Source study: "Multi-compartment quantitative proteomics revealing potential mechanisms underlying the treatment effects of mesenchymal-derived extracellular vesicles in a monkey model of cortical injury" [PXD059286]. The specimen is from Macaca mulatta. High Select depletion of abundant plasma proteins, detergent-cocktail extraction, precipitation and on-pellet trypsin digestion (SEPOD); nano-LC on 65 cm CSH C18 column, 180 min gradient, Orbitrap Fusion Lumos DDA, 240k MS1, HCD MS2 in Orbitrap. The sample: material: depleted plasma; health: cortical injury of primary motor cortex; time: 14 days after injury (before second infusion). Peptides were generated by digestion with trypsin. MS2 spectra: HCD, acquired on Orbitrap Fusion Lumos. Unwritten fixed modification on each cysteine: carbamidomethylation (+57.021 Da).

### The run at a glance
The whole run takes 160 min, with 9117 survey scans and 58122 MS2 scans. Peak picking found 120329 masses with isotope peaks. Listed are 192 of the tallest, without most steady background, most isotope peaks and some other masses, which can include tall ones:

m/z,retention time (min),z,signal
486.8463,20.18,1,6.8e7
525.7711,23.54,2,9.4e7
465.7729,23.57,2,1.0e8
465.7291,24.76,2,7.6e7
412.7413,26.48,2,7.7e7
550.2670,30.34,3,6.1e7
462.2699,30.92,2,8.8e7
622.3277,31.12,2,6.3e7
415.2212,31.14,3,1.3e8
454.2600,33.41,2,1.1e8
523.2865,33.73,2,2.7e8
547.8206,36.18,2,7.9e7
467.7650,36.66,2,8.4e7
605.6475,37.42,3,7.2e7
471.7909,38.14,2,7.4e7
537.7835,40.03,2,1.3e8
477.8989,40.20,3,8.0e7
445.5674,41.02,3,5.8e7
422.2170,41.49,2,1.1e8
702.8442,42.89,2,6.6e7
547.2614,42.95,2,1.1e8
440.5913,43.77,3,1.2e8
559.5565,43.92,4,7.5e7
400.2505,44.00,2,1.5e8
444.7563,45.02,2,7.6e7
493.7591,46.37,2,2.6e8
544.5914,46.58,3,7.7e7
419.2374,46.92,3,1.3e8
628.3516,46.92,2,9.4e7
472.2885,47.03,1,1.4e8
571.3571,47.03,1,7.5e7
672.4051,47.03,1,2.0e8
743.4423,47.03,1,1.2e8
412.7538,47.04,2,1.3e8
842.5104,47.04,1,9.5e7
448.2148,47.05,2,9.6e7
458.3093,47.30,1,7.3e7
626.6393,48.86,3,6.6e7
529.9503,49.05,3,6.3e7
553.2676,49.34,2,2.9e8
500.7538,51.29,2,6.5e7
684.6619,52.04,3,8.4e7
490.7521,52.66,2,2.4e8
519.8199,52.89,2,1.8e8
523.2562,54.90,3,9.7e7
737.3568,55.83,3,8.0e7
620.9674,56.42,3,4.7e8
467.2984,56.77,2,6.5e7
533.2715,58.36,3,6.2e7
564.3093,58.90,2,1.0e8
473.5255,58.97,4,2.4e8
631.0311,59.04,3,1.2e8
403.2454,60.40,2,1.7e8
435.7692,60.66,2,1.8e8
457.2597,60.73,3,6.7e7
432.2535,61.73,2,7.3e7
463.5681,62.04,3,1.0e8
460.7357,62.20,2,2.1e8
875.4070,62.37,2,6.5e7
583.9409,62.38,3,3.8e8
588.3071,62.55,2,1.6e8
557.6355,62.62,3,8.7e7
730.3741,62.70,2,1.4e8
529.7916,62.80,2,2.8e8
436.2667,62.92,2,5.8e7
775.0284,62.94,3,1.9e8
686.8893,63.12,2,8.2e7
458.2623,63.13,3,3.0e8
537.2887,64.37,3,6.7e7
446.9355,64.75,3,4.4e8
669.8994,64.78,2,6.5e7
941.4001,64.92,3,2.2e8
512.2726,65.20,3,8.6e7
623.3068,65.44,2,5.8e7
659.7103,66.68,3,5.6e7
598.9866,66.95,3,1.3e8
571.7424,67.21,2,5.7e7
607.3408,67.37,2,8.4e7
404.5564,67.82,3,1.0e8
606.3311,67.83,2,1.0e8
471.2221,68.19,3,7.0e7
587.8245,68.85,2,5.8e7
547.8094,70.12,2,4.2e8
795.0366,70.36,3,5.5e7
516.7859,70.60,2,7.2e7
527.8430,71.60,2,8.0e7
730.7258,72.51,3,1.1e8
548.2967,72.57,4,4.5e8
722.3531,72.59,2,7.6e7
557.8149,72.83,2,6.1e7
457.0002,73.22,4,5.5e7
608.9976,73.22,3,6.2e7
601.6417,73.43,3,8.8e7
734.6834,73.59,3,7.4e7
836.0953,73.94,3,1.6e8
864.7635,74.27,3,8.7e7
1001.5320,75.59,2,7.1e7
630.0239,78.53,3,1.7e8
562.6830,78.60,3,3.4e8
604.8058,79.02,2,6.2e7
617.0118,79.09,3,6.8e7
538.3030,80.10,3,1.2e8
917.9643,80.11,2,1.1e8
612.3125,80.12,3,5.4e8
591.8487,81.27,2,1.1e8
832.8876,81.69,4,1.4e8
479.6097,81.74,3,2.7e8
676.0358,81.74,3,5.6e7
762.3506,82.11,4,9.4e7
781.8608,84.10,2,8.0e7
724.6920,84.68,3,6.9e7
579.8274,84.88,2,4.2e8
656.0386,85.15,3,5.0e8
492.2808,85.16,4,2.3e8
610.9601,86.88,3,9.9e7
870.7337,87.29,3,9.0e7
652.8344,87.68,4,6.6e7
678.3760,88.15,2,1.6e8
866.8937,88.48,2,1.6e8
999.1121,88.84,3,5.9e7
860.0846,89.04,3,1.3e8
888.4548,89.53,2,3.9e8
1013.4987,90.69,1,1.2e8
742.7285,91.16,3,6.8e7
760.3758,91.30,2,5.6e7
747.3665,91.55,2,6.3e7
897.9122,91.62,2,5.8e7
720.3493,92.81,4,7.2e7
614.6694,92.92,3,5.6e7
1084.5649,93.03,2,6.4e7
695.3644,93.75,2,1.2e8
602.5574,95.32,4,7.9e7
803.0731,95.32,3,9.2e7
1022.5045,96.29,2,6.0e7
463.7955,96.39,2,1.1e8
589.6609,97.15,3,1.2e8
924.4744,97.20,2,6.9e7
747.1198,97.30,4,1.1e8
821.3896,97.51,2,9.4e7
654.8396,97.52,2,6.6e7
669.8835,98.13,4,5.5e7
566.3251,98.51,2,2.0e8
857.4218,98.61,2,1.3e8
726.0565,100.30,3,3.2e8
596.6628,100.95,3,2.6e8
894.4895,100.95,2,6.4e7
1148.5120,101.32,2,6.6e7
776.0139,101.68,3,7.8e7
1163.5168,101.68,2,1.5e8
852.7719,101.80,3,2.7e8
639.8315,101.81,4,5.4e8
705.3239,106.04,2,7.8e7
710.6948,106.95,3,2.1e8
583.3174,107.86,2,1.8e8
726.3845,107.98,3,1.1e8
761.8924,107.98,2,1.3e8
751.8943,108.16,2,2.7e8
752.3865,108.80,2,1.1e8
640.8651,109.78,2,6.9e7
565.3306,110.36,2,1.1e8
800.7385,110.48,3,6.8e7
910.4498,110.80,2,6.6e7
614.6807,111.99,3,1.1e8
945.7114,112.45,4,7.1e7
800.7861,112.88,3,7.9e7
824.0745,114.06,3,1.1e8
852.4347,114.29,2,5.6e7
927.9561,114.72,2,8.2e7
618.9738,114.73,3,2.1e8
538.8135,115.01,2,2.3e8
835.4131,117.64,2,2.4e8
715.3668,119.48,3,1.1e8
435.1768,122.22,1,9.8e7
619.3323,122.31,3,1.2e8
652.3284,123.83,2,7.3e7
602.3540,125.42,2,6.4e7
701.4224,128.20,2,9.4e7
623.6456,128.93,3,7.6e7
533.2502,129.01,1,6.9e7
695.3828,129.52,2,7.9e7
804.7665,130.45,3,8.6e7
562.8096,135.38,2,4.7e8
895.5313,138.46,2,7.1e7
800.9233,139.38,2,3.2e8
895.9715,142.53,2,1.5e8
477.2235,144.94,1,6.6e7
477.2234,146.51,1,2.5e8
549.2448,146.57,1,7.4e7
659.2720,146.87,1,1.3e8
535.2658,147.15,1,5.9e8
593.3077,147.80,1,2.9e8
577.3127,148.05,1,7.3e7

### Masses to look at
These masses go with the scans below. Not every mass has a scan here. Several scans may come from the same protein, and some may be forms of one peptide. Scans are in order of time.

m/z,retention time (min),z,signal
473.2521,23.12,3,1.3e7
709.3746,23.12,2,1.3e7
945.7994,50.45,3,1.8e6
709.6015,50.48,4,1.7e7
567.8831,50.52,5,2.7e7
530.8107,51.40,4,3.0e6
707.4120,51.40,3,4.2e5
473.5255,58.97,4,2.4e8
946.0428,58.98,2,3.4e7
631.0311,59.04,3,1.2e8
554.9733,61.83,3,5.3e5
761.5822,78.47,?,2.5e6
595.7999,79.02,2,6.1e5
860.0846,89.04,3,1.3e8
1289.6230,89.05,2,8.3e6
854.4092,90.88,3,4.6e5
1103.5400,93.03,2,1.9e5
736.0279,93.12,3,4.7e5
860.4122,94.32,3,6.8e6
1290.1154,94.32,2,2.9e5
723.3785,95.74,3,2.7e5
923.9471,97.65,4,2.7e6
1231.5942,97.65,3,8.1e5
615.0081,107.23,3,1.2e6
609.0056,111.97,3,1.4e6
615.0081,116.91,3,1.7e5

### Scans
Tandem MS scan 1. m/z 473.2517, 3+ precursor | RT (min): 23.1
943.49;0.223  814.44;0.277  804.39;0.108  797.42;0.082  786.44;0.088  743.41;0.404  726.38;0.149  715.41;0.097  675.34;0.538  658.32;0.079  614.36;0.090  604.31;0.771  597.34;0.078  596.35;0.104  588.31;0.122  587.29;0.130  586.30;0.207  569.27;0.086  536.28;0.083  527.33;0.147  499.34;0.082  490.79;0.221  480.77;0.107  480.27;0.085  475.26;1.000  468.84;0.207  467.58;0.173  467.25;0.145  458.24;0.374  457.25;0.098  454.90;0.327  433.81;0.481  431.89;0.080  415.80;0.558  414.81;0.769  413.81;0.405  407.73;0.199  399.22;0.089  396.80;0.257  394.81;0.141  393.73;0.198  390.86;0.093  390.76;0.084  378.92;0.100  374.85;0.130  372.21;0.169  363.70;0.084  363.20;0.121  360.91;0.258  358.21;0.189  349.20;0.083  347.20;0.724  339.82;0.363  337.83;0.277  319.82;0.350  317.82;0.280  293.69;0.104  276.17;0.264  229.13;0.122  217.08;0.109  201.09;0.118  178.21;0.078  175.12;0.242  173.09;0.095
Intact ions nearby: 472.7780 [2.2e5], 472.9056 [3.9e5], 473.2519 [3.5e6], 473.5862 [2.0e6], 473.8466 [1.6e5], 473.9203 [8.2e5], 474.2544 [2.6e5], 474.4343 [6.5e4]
Annotation:
mz,ion
175.12,y1
276.17,y2
347.20,y3
475.26,y4
604.31,y5
675.34,y6
804.39,y7
527.33,b4
614.36,b5
743.41,b6
372.21,b6++
814.44,b7
407.73,b7++
943.49,b8
536.28,b9++
457.25,y4-H2O
458.24,y4-NH3
229.13,y4-H2O++
586.30,y5-H2O
658.32,y6-NH3
596.35,b5-H2O
597.34,b5-NH3
726.38,b6-NH3
363.20,b6-H2O++
797.42,b7-NH3
499.34,a4
715.41,a6
467.25,parent-H2O+++
467.58,parent-NH3+++
173.09,int. AT
201.09,int. EA
217.08,int. SE
Best match: KRELSEAEQATR (confident, 99%)
From: Complement C3 (C3, H9EXI6)

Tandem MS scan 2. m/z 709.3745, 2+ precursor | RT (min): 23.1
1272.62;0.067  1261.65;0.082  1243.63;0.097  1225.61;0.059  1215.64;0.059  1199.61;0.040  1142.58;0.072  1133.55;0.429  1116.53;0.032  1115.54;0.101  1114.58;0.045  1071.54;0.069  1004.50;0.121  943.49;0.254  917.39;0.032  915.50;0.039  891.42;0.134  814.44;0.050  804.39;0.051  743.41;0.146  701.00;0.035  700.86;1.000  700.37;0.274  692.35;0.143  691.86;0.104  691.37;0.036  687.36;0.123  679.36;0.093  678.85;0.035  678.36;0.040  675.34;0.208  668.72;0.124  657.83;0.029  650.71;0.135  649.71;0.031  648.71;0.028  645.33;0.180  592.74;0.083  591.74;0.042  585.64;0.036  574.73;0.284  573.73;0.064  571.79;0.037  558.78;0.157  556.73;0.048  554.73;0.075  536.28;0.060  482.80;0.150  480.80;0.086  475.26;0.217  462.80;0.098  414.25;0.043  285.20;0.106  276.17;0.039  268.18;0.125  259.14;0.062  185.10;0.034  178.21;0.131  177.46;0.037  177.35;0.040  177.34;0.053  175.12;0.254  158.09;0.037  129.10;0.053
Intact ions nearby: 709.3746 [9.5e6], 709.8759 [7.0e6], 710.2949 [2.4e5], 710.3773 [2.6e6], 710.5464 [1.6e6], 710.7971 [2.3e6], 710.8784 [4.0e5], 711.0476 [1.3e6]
The same neutral mass as scan 1, in a different charge state and at about the same time. Shared peaks include that scan's b7, b8, b9++, y1, y2, y4, y6 and y7.
Annotation:
mz,ion
175.12,y1
276.17,y2
475.26,y4
675.34,y6
804.39,y7
891.42,y8
1004.50,y9
1133.55,y10
645.33,y11++
285.20,b2
414.25,b3
743.41,b6
814.44,b7
943.49,b8
1071.54,b9
536.28,b9++
1142.58,b10
571.79,b10++
1243.63,b11
158.09,y1-NH3
259.14,y2-NH3
1115.54,y10-H2O
1272.62,y11-NH3
268.18,b2-NH3
1225.61,b11-H2O
915.50,a8
1114.58,a10
1215.64,a11
700.37,parent-H2O++
700.86,parent-NH3++
Best match: KRELSEAEQATR (confident, 99%)
From: Complement C3 (C3, H9EXI6)

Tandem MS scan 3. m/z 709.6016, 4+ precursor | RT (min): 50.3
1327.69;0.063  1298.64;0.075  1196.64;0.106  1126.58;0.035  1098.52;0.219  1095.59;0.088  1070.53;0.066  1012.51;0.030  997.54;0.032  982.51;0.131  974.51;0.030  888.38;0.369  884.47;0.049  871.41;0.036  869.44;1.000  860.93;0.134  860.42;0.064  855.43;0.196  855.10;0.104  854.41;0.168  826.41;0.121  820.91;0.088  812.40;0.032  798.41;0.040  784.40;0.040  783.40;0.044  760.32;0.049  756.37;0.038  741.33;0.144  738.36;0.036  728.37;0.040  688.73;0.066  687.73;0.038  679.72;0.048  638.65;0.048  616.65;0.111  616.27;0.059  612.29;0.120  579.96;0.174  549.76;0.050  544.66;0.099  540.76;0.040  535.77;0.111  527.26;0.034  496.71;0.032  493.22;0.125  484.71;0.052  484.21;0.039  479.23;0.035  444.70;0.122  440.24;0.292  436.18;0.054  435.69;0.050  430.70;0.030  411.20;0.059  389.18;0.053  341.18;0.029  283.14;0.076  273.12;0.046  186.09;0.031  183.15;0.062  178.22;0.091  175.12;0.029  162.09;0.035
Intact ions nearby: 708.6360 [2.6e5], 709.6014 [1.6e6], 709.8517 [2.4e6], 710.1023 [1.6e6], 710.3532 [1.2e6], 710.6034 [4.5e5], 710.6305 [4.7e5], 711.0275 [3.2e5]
Annotation:
mz,ion
175.12,y1
440.24,y4
612.29,y6
741.33,y7
854.41,y8
982.51,y9
1095.59,y10
1196.64,y11
1327.69,y12
728.37,y13++
820.91,y15++
869.44,y16++
579.96,y16+++
974.51,y18++
855.10,y23+++
273.12,b3
760.32,b7
888.38,b8
444.70,b8++
493.22,b9++
1098.52,b10
549.76,b10++
783.40,y14-H2O++
812.40,y15-NH3++
860.93,y16-NH3++
435.69,b8-H2O++
436.18,b8-NH3++
484.21,b9-H2O++
484.71,b9-NH3++
540.76,b10-H2O++
1070.53,a10
186.09,int. GQ
283.14,int. PGQ
411.20,int. PGQQ
855.43,y23+++ isotope
Best match: SGQSEDRQPLPGQQMTLKIEGDHGAR (confident, 98%)
From: Complement C3 (C3, H9EXI6)

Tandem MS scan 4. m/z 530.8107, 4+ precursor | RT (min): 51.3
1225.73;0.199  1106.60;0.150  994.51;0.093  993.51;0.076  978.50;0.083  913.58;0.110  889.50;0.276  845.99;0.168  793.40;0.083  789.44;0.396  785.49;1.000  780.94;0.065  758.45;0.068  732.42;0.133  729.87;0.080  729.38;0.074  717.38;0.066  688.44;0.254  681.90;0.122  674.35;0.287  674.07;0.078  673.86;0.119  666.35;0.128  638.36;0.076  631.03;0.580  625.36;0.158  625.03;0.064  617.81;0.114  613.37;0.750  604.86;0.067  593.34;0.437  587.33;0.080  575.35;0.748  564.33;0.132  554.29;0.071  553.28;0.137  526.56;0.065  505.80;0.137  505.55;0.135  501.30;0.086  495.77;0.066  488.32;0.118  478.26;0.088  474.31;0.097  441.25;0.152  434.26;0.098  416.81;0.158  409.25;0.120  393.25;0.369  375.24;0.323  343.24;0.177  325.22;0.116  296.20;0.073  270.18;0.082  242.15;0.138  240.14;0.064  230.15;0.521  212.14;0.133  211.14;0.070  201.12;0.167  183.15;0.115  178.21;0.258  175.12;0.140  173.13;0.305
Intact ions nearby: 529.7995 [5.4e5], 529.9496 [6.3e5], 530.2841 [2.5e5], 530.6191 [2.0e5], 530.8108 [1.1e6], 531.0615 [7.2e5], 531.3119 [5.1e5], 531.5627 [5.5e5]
Annotation:
mz,ion
201.12,b2
666.35,b6
978.50,b9
1106.60,b10
625.03,b17+++
230.15,y2-H2O
296.20,b3-H2O
173.13,a2
638.36,a6
526.56,parent-NH3++++
Best match: LSINTHPSQKPLSITVRTK (probable, 90%)
From: Complement C3 (C3, H9EXI6)

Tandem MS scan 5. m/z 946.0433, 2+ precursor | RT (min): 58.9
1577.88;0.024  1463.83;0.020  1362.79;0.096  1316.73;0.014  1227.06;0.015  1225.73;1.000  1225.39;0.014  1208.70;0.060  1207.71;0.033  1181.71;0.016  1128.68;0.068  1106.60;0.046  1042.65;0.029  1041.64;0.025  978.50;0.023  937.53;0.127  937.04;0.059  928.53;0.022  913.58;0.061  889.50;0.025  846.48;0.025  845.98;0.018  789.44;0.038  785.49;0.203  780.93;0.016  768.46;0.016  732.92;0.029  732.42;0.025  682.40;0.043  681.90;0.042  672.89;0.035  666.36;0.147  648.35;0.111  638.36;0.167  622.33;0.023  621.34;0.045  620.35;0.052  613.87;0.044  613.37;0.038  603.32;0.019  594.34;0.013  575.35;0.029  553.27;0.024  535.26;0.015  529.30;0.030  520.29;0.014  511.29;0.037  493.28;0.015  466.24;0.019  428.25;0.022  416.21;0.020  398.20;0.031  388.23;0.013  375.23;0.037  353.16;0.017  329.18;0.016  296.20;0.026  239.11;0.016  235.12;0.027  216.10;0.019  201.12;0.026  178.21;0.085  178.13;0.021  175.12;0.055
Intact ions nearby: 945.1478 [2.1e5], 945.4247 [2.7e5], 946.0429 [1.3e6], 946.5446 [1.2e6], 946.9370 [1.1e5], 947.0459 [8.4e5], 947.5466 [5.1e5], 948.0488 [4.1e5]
Compared with scan 4, the neutral mass is about 229.14 Da lighter. Shared peaks include scan 4's b2, b6, b9 and b10.
Annotation:
mz,ion
175.12,y1
375.23,y3
575.35,y5
785.49,y7
913.58,y8
1041.64,y9
1128.68,y10
1225.73,y11
613.37,y11++
1362.79,y12
681.90,y12++
1463.83,y13
732.42,y13++
1577.88,y14
789.44,y14++
845.98,y15++
889.50,y16++
201.12,b2
428.25,b4
529.30,b5
666.36,b6
978.50,b9
1106.60,b10
1316.73,b12
768.46,y7-NH3
1207.71,y11-H2O
1208.70,y11-NH3
672.89,y12-H2O++
780.93,y14-NH3++
296.20,b3-H2O
511.29,b5-H2O
648.35,b6-H2O
638.36,a6
937.04,parent-H2O++
937.53,parent-NH3++
216.10,int. NT
235.12,int. HP
239.11,int. TH
329.18,int. INT
353.16,int. NTH
416.21,int. SINT
613.87,y11++ isotope
682.40,y12++ isotope
732.92,y13++ isotope
846.48,y15++ isotope
1042.65,y9 isotope
Best match: LSINTHPSQKPLSITVR (confident, 99%)
From: Complement C3 (C3, H9EXI6)

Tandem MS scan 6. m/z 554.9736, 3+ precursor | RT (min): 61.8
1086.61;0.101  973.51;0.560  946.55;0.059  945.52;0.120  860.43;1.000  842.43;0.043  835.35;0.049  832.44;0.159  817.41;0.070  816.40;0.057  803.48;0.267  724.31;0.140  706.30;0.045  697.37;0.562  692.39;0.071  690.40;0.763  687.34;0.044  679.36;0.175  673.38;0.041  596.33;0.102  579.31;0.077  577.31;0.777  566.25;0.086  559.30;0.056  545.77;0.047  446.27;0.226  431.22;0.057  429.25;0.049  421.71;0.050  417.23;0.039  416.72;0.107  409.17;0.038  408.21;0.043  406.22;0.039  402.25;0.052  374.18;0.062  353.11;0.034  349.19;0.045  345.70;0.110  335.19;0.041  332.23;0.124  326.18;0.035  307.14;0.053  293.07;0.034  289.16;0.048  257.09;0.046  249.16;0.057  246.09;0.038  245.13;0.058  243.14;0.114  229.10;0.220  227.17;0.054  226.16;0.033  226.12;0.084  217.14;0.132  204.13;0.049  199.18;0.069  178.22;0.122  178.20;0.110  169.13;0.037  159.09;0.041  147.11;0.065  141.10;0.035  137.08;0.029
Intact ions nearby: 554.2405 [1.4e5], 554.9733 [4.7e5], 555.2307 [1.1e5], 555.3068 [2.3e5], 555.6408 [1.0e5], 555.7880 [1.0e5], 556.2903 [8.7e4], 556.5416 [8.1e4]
Annotation:
mz,ion
147.11,y1
204.13,y2
332.23,y3
446.27,y4
577.31,y5
289.16,y5++
690.40,y6
345.70,y6++
803.48,y7
402.25,y7++
596.33,b4
697.37,b5
349.19,b5++
860.43,b6
973.51,b7
1086.61,b8
429.25,y4-NH3
679.36,b5-H2O
421.71,b6-H2O++
832.44,a6
945.52,a7
199.18,int. LI-CO
217.14,int. IM-CO
227.17,int. LI
243.14,int. NK
245.13,int. IM
246.09,int. MN
374.18,int. MNK
Best match: IRYYTYLIMNKGK (confident, 99%)
From: Complement C3 (C3, H9EXI6)

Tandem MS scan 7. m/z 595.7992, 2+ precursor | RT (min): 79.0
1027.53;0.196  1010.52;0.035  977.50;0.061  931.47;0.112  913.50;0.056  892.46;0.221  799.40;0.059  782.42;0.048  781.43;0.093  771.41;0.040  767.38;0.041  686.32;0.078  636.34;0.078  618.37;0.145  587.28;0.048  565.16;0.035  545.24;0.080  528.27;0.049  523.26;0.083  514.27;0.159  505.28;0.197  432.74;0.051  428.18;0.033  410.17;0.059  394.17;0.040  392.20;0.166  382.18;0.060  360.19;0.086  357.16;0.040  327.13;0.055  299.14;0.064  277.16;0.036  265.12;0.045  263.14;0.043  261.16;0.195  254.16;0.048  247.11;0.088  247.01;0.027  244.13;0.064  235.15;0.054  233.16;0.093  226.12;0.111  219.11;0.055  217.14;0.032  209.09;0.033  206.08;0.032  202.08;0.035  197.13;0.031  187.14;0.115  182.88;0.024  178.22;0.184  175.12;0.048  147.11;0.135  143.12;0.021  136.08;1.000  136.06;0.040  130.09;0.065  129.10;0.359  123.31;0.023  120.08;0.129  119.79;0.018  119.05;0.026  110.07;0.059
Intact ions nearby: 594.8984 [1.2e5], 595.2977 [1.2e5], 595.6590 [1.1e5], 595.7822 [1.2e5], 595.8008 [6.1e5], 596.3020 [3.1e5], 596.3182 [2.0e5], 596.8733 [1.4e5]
Annotation:
mz,ion
147.11,y1
261.16,y2
392.20,y3
505.28,y4
618.37,y5
781.43,y6
432.74,y7++
1027.53,y8
514.27,y8++
327.13,b2
410.17,b3
686.32,b5
799.40,b6
129.10,y1-H2O
130.09,y1-NH3
244.13,y2-NH3
299.14,a2
382.18,a3
771.41,a6
219.11,int. YT(-18.01)-CO
247.11,int. YT(-18.01)
277.16,int. YL
360.19,int. T(-18.01)YL
523.26,int. YT(-18.01)YL
136.08,immonium Y
Best match: YYT(-18.01)YLIMNK (probable, 90%)
From: Complement C3 (C3, H9EXI6)

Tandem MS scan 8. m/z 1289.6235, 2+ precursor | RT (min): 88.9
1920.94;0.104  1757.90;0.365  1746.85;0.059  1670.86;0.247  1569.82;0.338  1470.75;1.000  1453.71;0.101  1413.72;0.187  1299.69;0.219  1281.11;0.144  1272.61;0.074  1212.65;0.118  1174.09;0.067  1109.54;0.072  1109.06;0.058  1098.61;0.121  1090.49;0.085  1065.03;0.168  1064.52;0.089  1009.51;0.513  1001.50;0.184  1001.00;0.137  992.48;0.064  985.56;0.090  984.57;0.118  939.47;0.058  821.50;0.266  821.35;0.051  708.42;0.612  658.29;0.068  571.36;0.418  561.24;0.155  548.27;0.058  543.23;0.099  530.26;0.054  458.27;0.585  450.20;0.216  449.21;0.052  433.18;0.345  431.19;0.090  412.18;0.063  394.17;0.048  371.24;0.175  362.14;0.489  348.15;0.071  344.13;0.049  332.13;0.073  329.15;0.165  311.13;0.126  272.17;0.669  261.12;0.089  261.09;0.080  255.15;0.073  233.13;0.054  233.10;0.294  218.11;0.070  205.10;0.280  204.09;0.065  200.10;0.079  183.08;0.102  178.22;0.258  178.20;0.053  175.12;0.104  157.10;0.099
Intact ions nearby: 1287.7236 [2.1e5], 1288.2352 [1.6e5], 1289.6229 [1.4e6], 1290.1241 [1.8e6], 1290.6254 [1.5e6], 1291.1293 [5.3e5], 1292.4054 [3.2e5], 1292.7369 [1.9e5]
Annotation:
mz,ion
175.12,y1
272.17,y2
371.24,y3
458.27,y4
571.36,y5
708.42,y6
821.50,y7
984.57,y8
1098.61,y9
1212.65,y10
1299.69,y11
1413.72,y12
1470.75,y13
1569.82,y14
1670.86,y15
1757.90,y16
1009.51,y18++
1109.06,y20++
233.10,b2
362.14,b3
433.18,b4
561.24,b5
658.29,b6
821.35,b7
255.15,y2-NH3
1453.71,y13-NH3
1001.00,y18-NH3++
1065.03,y19-NH3++
344.13,b3-H2O
543.23,b5-H2O
1090.49,b10-H2O
205.10,a2
1281.11,parent-NH3++
157.10,int. VG
200.10,int. AQ
261.09,int. ME
261.12,int. PY
311.13,int. EAQ-H2O
329.15,int. EAQ
332.13,int. MEA
348.15,int. PYS
449.21,int. PYST
548.27,int. PYSTV
1001.50,y18-NH3++ isotope
Best match: TMEAQPYSTVGNSNNYLHLSVPR (confident, 99%)
From: Complement C3 (C3, H9EXI6)

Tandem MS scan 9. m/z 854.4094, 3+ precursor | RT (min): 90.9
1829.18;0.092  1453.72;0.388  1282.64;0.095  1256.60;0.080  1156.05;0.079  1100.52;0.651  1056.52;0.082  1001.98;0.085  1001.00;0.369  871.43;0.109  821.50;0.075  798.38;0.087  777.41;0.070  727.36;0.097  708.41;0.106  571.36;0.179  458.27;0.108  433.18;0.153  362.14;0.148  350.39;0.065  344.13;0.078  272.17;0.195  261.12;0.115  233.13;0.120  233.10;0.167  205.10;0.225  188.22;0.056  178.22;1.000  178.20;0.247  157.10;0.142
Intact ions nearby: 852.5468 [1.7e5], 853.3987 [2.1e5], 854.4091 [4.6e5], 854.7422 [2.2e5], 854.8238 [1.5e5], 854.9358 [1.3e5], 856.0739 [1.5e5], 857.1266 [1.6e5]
Annotation:
mz,ion
272.17,y2
458.27,y4
571.36,y5
708.41,y6
821.50,y7
1282.64,y11
1453.72,y13
727.36,y13++
1001.00,y18++
233.10,b2
362.14,b3
433.18,b4
1056.52,y19-NH3++
1156.05,y21-H2O++
344.13,b3-H2O
205.10,a2
157.10,int. VG
233.13,int. PY-CO
261.12,int. PY
Best match: TMEAQPYSTVGNSN(-17.03)NYLHLSVPR (unlikely, 30%); else TMEAQPYSTVGNSNN(-17.03)YLHLSVPR (unlikely, 30%); else TMEAQPYSTVGN(-17.03)SNNYLHLSVPR (unlikely, 15%)
From: Complement C3 (C3, H9EXI6), if the peptide is right

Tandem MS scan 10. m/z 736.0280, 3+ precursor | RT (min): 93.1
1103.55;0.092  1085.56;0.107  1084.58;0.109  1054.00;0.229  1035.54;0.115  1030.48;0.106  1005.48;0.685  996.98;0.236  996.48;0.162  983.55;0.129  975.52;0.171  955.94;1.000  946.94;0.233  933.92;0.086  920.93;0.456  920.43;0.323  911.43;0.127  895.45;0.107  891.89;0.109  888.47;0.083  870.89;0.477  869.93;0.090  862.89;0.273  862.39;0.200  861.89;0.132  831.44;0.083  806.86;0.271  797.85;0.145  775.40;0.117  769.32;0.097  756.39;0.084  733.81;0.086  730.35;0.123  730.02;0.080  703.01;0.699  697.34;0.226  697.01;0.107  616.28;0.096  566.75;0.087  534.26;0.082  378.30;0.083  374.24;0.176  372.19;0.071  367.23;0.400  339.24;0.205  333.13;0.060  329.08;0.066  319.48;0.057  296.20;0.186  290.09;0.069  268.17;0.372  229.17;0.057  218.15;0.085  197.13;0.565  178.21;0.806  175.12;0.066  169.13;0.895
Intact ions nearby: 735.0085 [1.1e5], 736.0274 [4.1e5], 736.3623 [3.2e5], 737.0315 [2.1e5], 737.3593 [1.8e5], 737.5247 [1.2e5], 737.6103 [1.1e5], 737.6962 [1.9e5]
Annotation:
mz,ion
218.15,y2
374.24,y4
775.40,y8
888.47,y9
975.52,y10
806.86,y16++
870.89,y17++
920.43,y18++
955.94,y19++
1005.48,y20++
1054.00,y21++
703.01,y21+++
197.13,b2
296.20,b3
367.23,b4
1085.56,y11-H2O
797.85,y16-H2O++
861.89,y17-H2O++
862.39,y17-NH3++
911.43,y18-H2O++
946.94,y19-H2O++
996.48,y20-H2O++
996.98,y20-NH3++
169.13,a2
339.24,a4
730.02,parent-H2O+++
730.35,parent-NH3+++
268.17,int. PVA
862.89,y17-NH3++ isotope
920.93,y18++ isotope
Best match: VPVAVQGEDAVQSLTQGDGVAK + a calcium ion in place of two protons (+37.947 Da) (site open) (probable, 90%)
From: Complement C3 (C3, H9EXI6)

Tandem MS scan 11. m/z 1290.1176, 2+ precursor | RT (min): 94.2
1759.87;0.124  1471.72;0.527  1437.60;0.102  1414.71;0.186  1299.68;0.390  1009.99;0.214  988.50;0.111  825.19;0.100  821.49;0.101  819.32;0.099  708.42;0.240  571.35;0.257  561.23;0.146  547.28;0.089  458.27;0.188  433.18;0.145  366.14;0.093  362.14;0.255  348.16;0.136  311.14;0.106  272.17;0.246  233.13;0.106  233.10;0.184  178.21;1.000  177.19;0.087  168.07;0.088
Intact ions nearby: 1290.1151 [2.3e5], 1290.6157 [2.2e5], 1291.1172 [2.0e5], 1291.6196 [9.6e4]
Relative to scan 8, the neutral mass is about 0.99 Da heavier. Shared peaks include scan 8's b4, b5, y2, y4, y5, y6, y7 and y11. Shifted by that mass, divided by the ion's charge: scan 8's y12 to 1414.71, y13 to 1471.72, y18++ to 1009.99.
Annotation:
mz,ion
272.17,y2
458.27,y4
571.35,y5
708.42,y6
821.49,y7
1299.68,y11
1414.71,y12
1471.72,y13
1009.99,y18++
233.10,b2
362.14,b3
433.18,b4
561.23,b5
Best match: TMEAQPYSTVGN(+0.98)SNNYLHLSVPR (probable, 95%)
From: Complement C3 (C3, H9EXI6)

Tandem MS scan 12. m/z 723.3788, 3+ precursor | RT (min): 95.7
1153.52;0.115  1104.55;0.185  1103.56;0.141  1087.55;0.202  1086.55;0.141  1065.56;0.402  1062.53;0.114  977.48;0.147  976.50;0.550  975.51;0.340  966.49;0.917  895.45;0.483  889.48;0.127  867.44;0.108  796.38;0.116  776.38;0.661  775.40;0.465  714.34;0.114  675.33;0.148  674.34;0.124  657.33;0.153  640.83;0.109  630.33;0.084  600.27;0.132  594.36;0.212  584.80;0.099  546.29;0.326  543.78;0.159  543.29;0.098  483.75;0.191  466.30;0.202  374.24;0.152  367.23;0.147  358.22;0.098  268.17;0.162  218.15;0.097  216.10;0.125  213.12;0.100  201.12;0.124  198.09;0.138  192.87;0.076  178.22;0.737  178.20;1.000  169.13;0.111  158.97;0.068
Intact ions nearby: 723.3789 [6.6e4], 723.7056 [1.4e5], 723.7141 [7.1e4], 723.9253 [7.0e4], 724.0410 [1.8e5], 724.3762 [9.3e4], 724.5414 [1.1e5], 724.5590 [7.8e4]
Compared with scan 10, this peptide measures about 37.95 Da lighter. Shared peaks include that scan's b4, y2, y4, y8 and y10.
Annotation:
mz,ion
218.15,y2
374.24,y4
546.29,y6
674.34,y7
775.40,y8
975.51,y10
1103.56,y11
367.23,b4
466.30,b5
594.36,b6
895.45,b9
966.49,b10
1065.56,b11
201.12,y2-NH3
657.33,y7-NH3
1086.55,y11-NH3
543.29,y11-H2O++
543.78,y11-NH3++
169.13,a2
198.09,int. QS-H2O
216.10,int. QS
268.17,int. PVA
Best match: VPVAVQGEDAVQSLTQGDGVAK (confident, 98%)
From: Complement C3 (C3, H9EXI6)

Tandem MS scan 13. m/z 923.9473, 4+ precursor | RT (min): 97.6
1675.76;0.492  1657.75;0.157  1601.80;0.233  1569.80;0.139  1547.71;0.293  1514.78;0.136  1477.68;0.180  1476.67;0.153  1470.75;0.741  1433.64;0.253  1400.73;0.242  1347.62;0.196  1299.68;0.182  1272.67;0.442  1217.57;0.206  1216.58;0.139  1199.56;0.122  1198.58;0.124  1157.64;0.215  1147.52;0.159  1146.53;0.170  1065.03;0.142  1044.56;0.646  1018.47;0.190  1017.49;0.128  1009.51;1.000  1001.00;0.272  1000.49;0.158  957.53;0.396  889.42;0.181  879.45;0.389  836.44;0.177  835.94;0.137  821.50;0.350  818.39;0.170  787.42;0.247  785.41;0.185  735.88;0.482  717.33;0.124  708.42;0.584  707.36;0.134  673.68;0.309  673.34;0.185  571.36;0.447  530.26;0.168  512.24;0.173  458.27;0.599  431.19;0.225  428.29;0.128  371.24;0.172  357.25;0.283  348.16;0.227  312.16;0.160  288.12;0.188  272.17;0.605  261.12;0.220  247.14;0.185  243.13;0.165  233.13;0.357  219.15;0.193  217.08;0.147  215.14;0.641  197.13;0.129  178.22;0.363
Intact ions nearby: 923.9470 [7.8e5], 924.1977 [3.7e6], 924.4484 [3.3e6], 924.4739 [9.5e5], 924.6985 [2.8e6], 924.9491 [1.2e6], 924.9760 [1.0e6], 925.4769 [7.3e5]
Compared with scan 8, the neutral mass is about 1114.53 Da heavier. The peaks in common include scan 8's y4, y5, y6, y7, y11, y13, y14 and y18++. Moved by the same mass: that scan's b2 to 1347.62 (b12 here), b3 to 1476.67 (b13 here), b4 to 1547.71 (b14 here), b5 to 1675.76 (b15 here).
Annotation:
mz,ion
272.17,y2
371.24,y3
458.27,y4
571.36,y5
708.42,y6
821.50,y7
1299.68,y11
707.36,y12++
1470.75,y13
735.88,y13++
1569.80,y14
785.41,y14++
835.94,y15++
879.45,y16++
1009.51,y18++
673.34,y18+++
243.13,b2
1216.58,b11
1347.62,b12
1476.67,b13
1547.71,b14
1675.76,b15
1000.49,y18-H2O++
1001.00,y18-NH3++
1065.03,y19-NH3++
312.16,b3-H2O
512.24,b5-H2O
1198.58,b11-H2O
1199.56,b11-NH3
1657.75,b15-H2O
215.14,a2
197.13,int. VP
217.08,int. SE
233.13,int. PY-CO
261.12,int. PY
288.12,int. SEA
348.16,int. PYS
836.44,y15++ isotope
1477.68,b13 isotope
Best match: ELSEAEQATRTMEAQPYSTVGNSNNYLHLSVPR (confident, 99%)
From: Complement C3 (C3, H9EXI6)
Likely interfering peptide: VFSNGADLSGITEEAPLK/2 at m/z 924.47, with b2 247.14, y3 357.25, y4 428.29, y7 787.42, y9 957.53, y10 1044.56, y11 1157.64, y12 1272.67, y14 1400.73, y15 1514.78, y16 1601.80

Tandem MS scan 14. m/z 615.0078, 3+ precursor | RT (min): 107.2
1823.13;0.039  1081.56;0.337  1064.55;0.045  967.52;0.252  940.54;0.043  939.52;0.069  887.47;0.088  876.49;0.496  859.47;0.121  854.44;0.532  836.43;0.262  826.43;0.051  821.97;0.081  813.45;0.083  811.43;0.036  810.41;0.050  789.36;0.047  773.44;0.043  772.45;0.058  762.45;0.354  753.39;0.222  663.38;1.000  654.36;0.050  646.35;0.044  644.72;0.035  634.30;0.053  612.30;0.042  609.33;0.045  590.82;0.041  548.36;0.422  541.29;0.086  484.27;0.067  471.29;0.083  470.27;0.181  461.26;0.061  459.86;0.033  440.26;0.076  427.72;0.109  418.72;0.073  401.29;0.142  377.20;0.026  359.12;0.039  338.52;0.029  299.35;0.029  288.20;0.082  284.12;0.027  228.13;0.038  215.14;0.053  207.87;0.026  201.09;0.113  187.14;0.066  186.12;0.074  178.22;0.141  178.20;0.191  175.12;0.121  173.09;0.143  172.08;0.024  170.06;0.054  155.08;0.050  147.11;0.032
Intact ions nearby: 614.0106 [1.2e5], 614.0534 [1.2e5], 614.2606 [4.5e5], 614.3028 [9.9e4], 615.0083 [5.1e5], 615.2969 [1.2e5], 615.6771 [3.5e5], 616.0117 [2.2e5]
Annotation:
mz,ion
175.12,y1
288.20,y2
401.29,y3
548.36,y4
663.38,y5
762.45,y6
876.49,y7
821.97,y14++
201.09,b2
470.27,b4
753.39,b7
377.20,b7++
854.44,b8
427.72,b8++
967.52,b9
484.27,b9++
1081.56,b10
541.29,b10++
590.82,b11++
646.35,y5-NH3
859.47,y7-NH3
836.43,b8-H2O
418.72,b8-H2O++
1064.55,b10-NH3
173.09,a2
609.33,parent-NH3+++
155.08,int. PG
187.14,int. TL-CO
215.14,int. TL
228.13,int. LN
284.12,int. PGE
612.30,int. PGETLN
Best match: AELRPGETLNVN(+0.98)FLLR (confident, 99%)
From: Complement C3 (C3, H9EXI6)

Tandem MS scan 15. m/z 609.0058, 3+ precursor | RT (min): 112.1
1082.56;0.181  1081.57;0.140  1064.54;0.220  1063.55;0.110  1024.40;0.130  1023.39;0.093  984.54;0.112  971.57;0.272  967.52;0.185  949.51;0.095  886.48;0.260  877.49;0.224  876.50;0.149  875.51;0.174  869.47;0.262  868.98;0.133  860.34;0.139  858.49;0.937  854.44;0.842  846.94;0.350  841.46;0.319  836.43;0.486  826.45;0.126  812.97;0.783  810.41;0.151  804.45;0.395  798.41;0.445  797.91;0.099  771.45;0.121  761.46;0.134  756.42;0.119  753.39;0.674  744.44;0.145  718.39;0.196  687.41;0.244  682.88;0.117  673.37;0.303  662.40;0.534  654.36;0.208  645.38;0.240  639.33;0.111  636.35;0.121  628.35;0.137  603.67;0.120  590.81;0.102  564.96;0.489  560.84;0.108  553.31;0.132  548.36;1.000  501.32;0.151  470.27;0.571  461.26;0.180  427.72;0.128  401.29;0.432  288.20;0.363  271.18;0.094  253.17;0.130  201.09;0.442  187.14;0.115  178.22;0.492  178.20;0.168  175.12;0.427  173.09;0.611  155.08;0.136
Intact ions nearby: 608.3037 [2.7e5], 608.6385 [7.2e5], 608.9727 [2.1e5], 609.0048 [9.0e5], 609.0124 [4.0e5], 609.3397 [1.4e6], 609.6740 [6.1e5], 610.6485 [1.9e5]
Annotation:
mz,ion
175.12,y1
288.20,y2
401.29,y3
548.36,y4
662.40,y5
761.46,y6
858.49,y7
971.57,y8
756.42,y13++
812.97,y14++
877.49,y15++
201.09,b2
470.27,b4
753.39,b7
854.44,b8
427.72,b8++
967.52,b9
1064.54,b10
639.33,b12++
271.18,y2-NH3
645.38,y5-NH3
744.44,y6-NH3
841.46,y7-NH3
804.45,y14-NH3++
868.98,y15-NH3++
836.43,b8-H2O
949.51,b9-H2O
173.09,a2
826.45,a8
155.08,int. PG
Best match: AELRPGETLN(-17.03)VNFLLR (possible, 45%); else AELRPGETLNVN(-17.03)FLLR (unlikely, 30%)
From: Complement C3 (C3, H9EXI6), if the peptide is right

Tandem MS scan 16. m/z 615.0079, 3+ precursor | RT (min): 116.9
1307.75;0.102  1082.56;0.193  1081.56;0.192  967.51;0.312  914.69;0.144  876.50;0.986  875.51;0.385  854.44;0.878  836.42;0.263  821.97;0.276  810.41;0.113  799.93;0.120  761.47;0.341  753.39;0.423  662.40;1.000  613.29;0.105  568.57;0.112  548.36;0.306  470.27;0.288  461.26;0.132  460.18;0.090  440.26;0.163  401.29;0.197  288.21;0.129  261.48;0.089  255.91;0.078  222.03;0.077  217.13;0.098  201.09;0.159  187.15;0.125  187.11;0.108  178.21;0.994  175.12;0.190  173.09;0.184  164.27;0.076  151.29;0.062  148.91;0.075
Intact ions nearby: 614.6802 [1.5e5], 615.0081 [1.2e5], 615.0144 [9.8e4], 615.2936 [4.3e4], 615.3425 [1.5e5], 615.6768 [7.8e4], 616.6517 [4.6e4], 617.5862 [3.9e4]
The same precursor as scan 14, but 10 min later. A modification may sit on another residue here, which would move the fragments between the two sites. Recurring here: that scan's b8, b9, y1, y2, y3, y4, y7 and y14++.
Annotation:
mz,ion
175.12,y1
288.21,y2
401.29,y3
548.36,y4
662.40,y5
761.47,y6
876.50,y7
821.97,y14++
201.09,b2
470.27,b4
753.39,b7
854.44,b8
967.51,b9
1082.56,b10
836.42,b8-H2O
173.09,a2
Best match: AELRPGETLN(+0.98)VNFLLR (confident, 98%)
From: Complement C3 (C3, H9EXI6)

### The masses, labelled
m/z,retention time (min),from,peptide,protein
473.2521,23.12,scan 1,KRELSEAEQATR,Complement C3 (H9EXI6)
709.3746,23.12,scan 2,KRELSEAEQATR,Complement C3 (H9EXI6)
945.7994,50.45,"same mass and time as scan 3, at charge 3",SGQSEDRQPLPGQQMTLKIEGDHGAR,Complement C3 (H9EXI6)
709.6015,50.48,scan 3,SGQSEDRQPLPGQQMTLKIEGDHGAR,Complement C3 (H9EXI6)
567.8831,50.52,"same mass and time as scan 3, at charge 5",SGQSEDRQPLPGQQMTLKIEGDHGAR,Complement C3 (H9EXI6)
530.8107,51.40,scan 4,LSINTHPSQKPLSITVRTK,Complement C3 (H9EXI6)
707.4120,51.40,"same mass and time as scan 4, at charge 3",LSINTHPSQKPLSITVRTK,Complement C3 (H9EXI6)
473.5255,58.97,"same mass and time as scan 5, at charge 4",LSINTHPSQKPLSITVR,Complement C3 (H9EXI6)
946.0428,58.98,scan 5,LSINTHPSQKPLSITVR,Complement C3 (H9EXI6)
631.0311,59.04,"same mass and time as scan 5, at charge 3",LSINTHPSQKPLSITVR,Complement C3 (H9EXI6)
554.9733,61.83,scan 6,IRYYTYLIMNKGK,Complement C3 (H9EXI6)
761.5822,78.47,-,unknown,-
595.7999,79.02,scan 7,YYT(-18.01)YLIMNK,Complement C3 (H9EXI6)
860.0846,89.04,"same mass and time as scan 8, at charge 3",TMEAQPYSTVGNSNNYLHLSVPR,Complement C3 (H9EXI6)
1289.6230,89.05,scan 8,TMEAQPYSTVGNSNNYLHLSVPR,Complement C3 (H9EXI6)
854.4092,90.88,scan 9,TMEAQPYSTVGNSN(-17.03)NYLHLSVPR (only a guess),"Complement C3 (H9EXI6), if the peptide is right"
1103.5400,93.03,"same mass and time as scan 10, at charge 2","VPVAVQGEDAVQSLTQGDGVAK, carrying a calcium ion in place of two protons (+37.947 Da) at an undetermined site",Complement C3 (H9EXI6)
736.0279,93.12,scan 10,"VPVAVQGEDAVQSLTQGDGVAK plus a calcium ion in place of two protons (+37.947 Da), site not determined",Complement C3 (H9EXI6)
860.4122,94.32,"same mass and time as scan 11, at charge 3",TMEAQPYSTVGN(+0.98)SNNYLHLSVPR,Complement C3 (H9EXI6)
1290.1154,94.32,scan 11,TMEAQPYSTVGN(+0.98)SNNYLHLSVPR,Complement C3 (H9EXI6)
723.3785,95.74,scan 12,VPVAVQGEDAVQSLTQGDGVAK,Complement C3 (H9EXI6)
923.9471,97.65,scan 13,ELSEAEQATRTMEAQPYSTVGNSNNYLHLSVPR,Complement C3 (H9EXI6)
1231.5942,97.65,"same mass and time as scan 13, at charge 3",ELSEAEQATRTMEAQPYSTVGNSNNYLHLSVPR,Complement C3 (H9EXI6)
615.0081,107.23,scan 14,AELRPGETLNVN(+0.98)FLLR,Complement C3 (H9EXI6)
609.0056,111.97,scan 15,AELRPGETLN(-17.03)VNFLLR (only a guess),"Complement C3 (H9EXI6), if the peptide is right"
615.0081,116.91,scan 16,AELRPGETLN(+0.98)VNFLLR,Complement C3 (H9EXI6)

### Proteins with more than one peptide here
- Scans 1, 2, 3, 4, 5, 6, 7, 8, 10, 11, 12, 13, 14 and 16: 10 peptides of Complement C3 (C3, H9EXI6). These scans cover residues 387-478, 487-499 and 567-592 of its 1663 residues. Scans 9 and 15 may belong here too.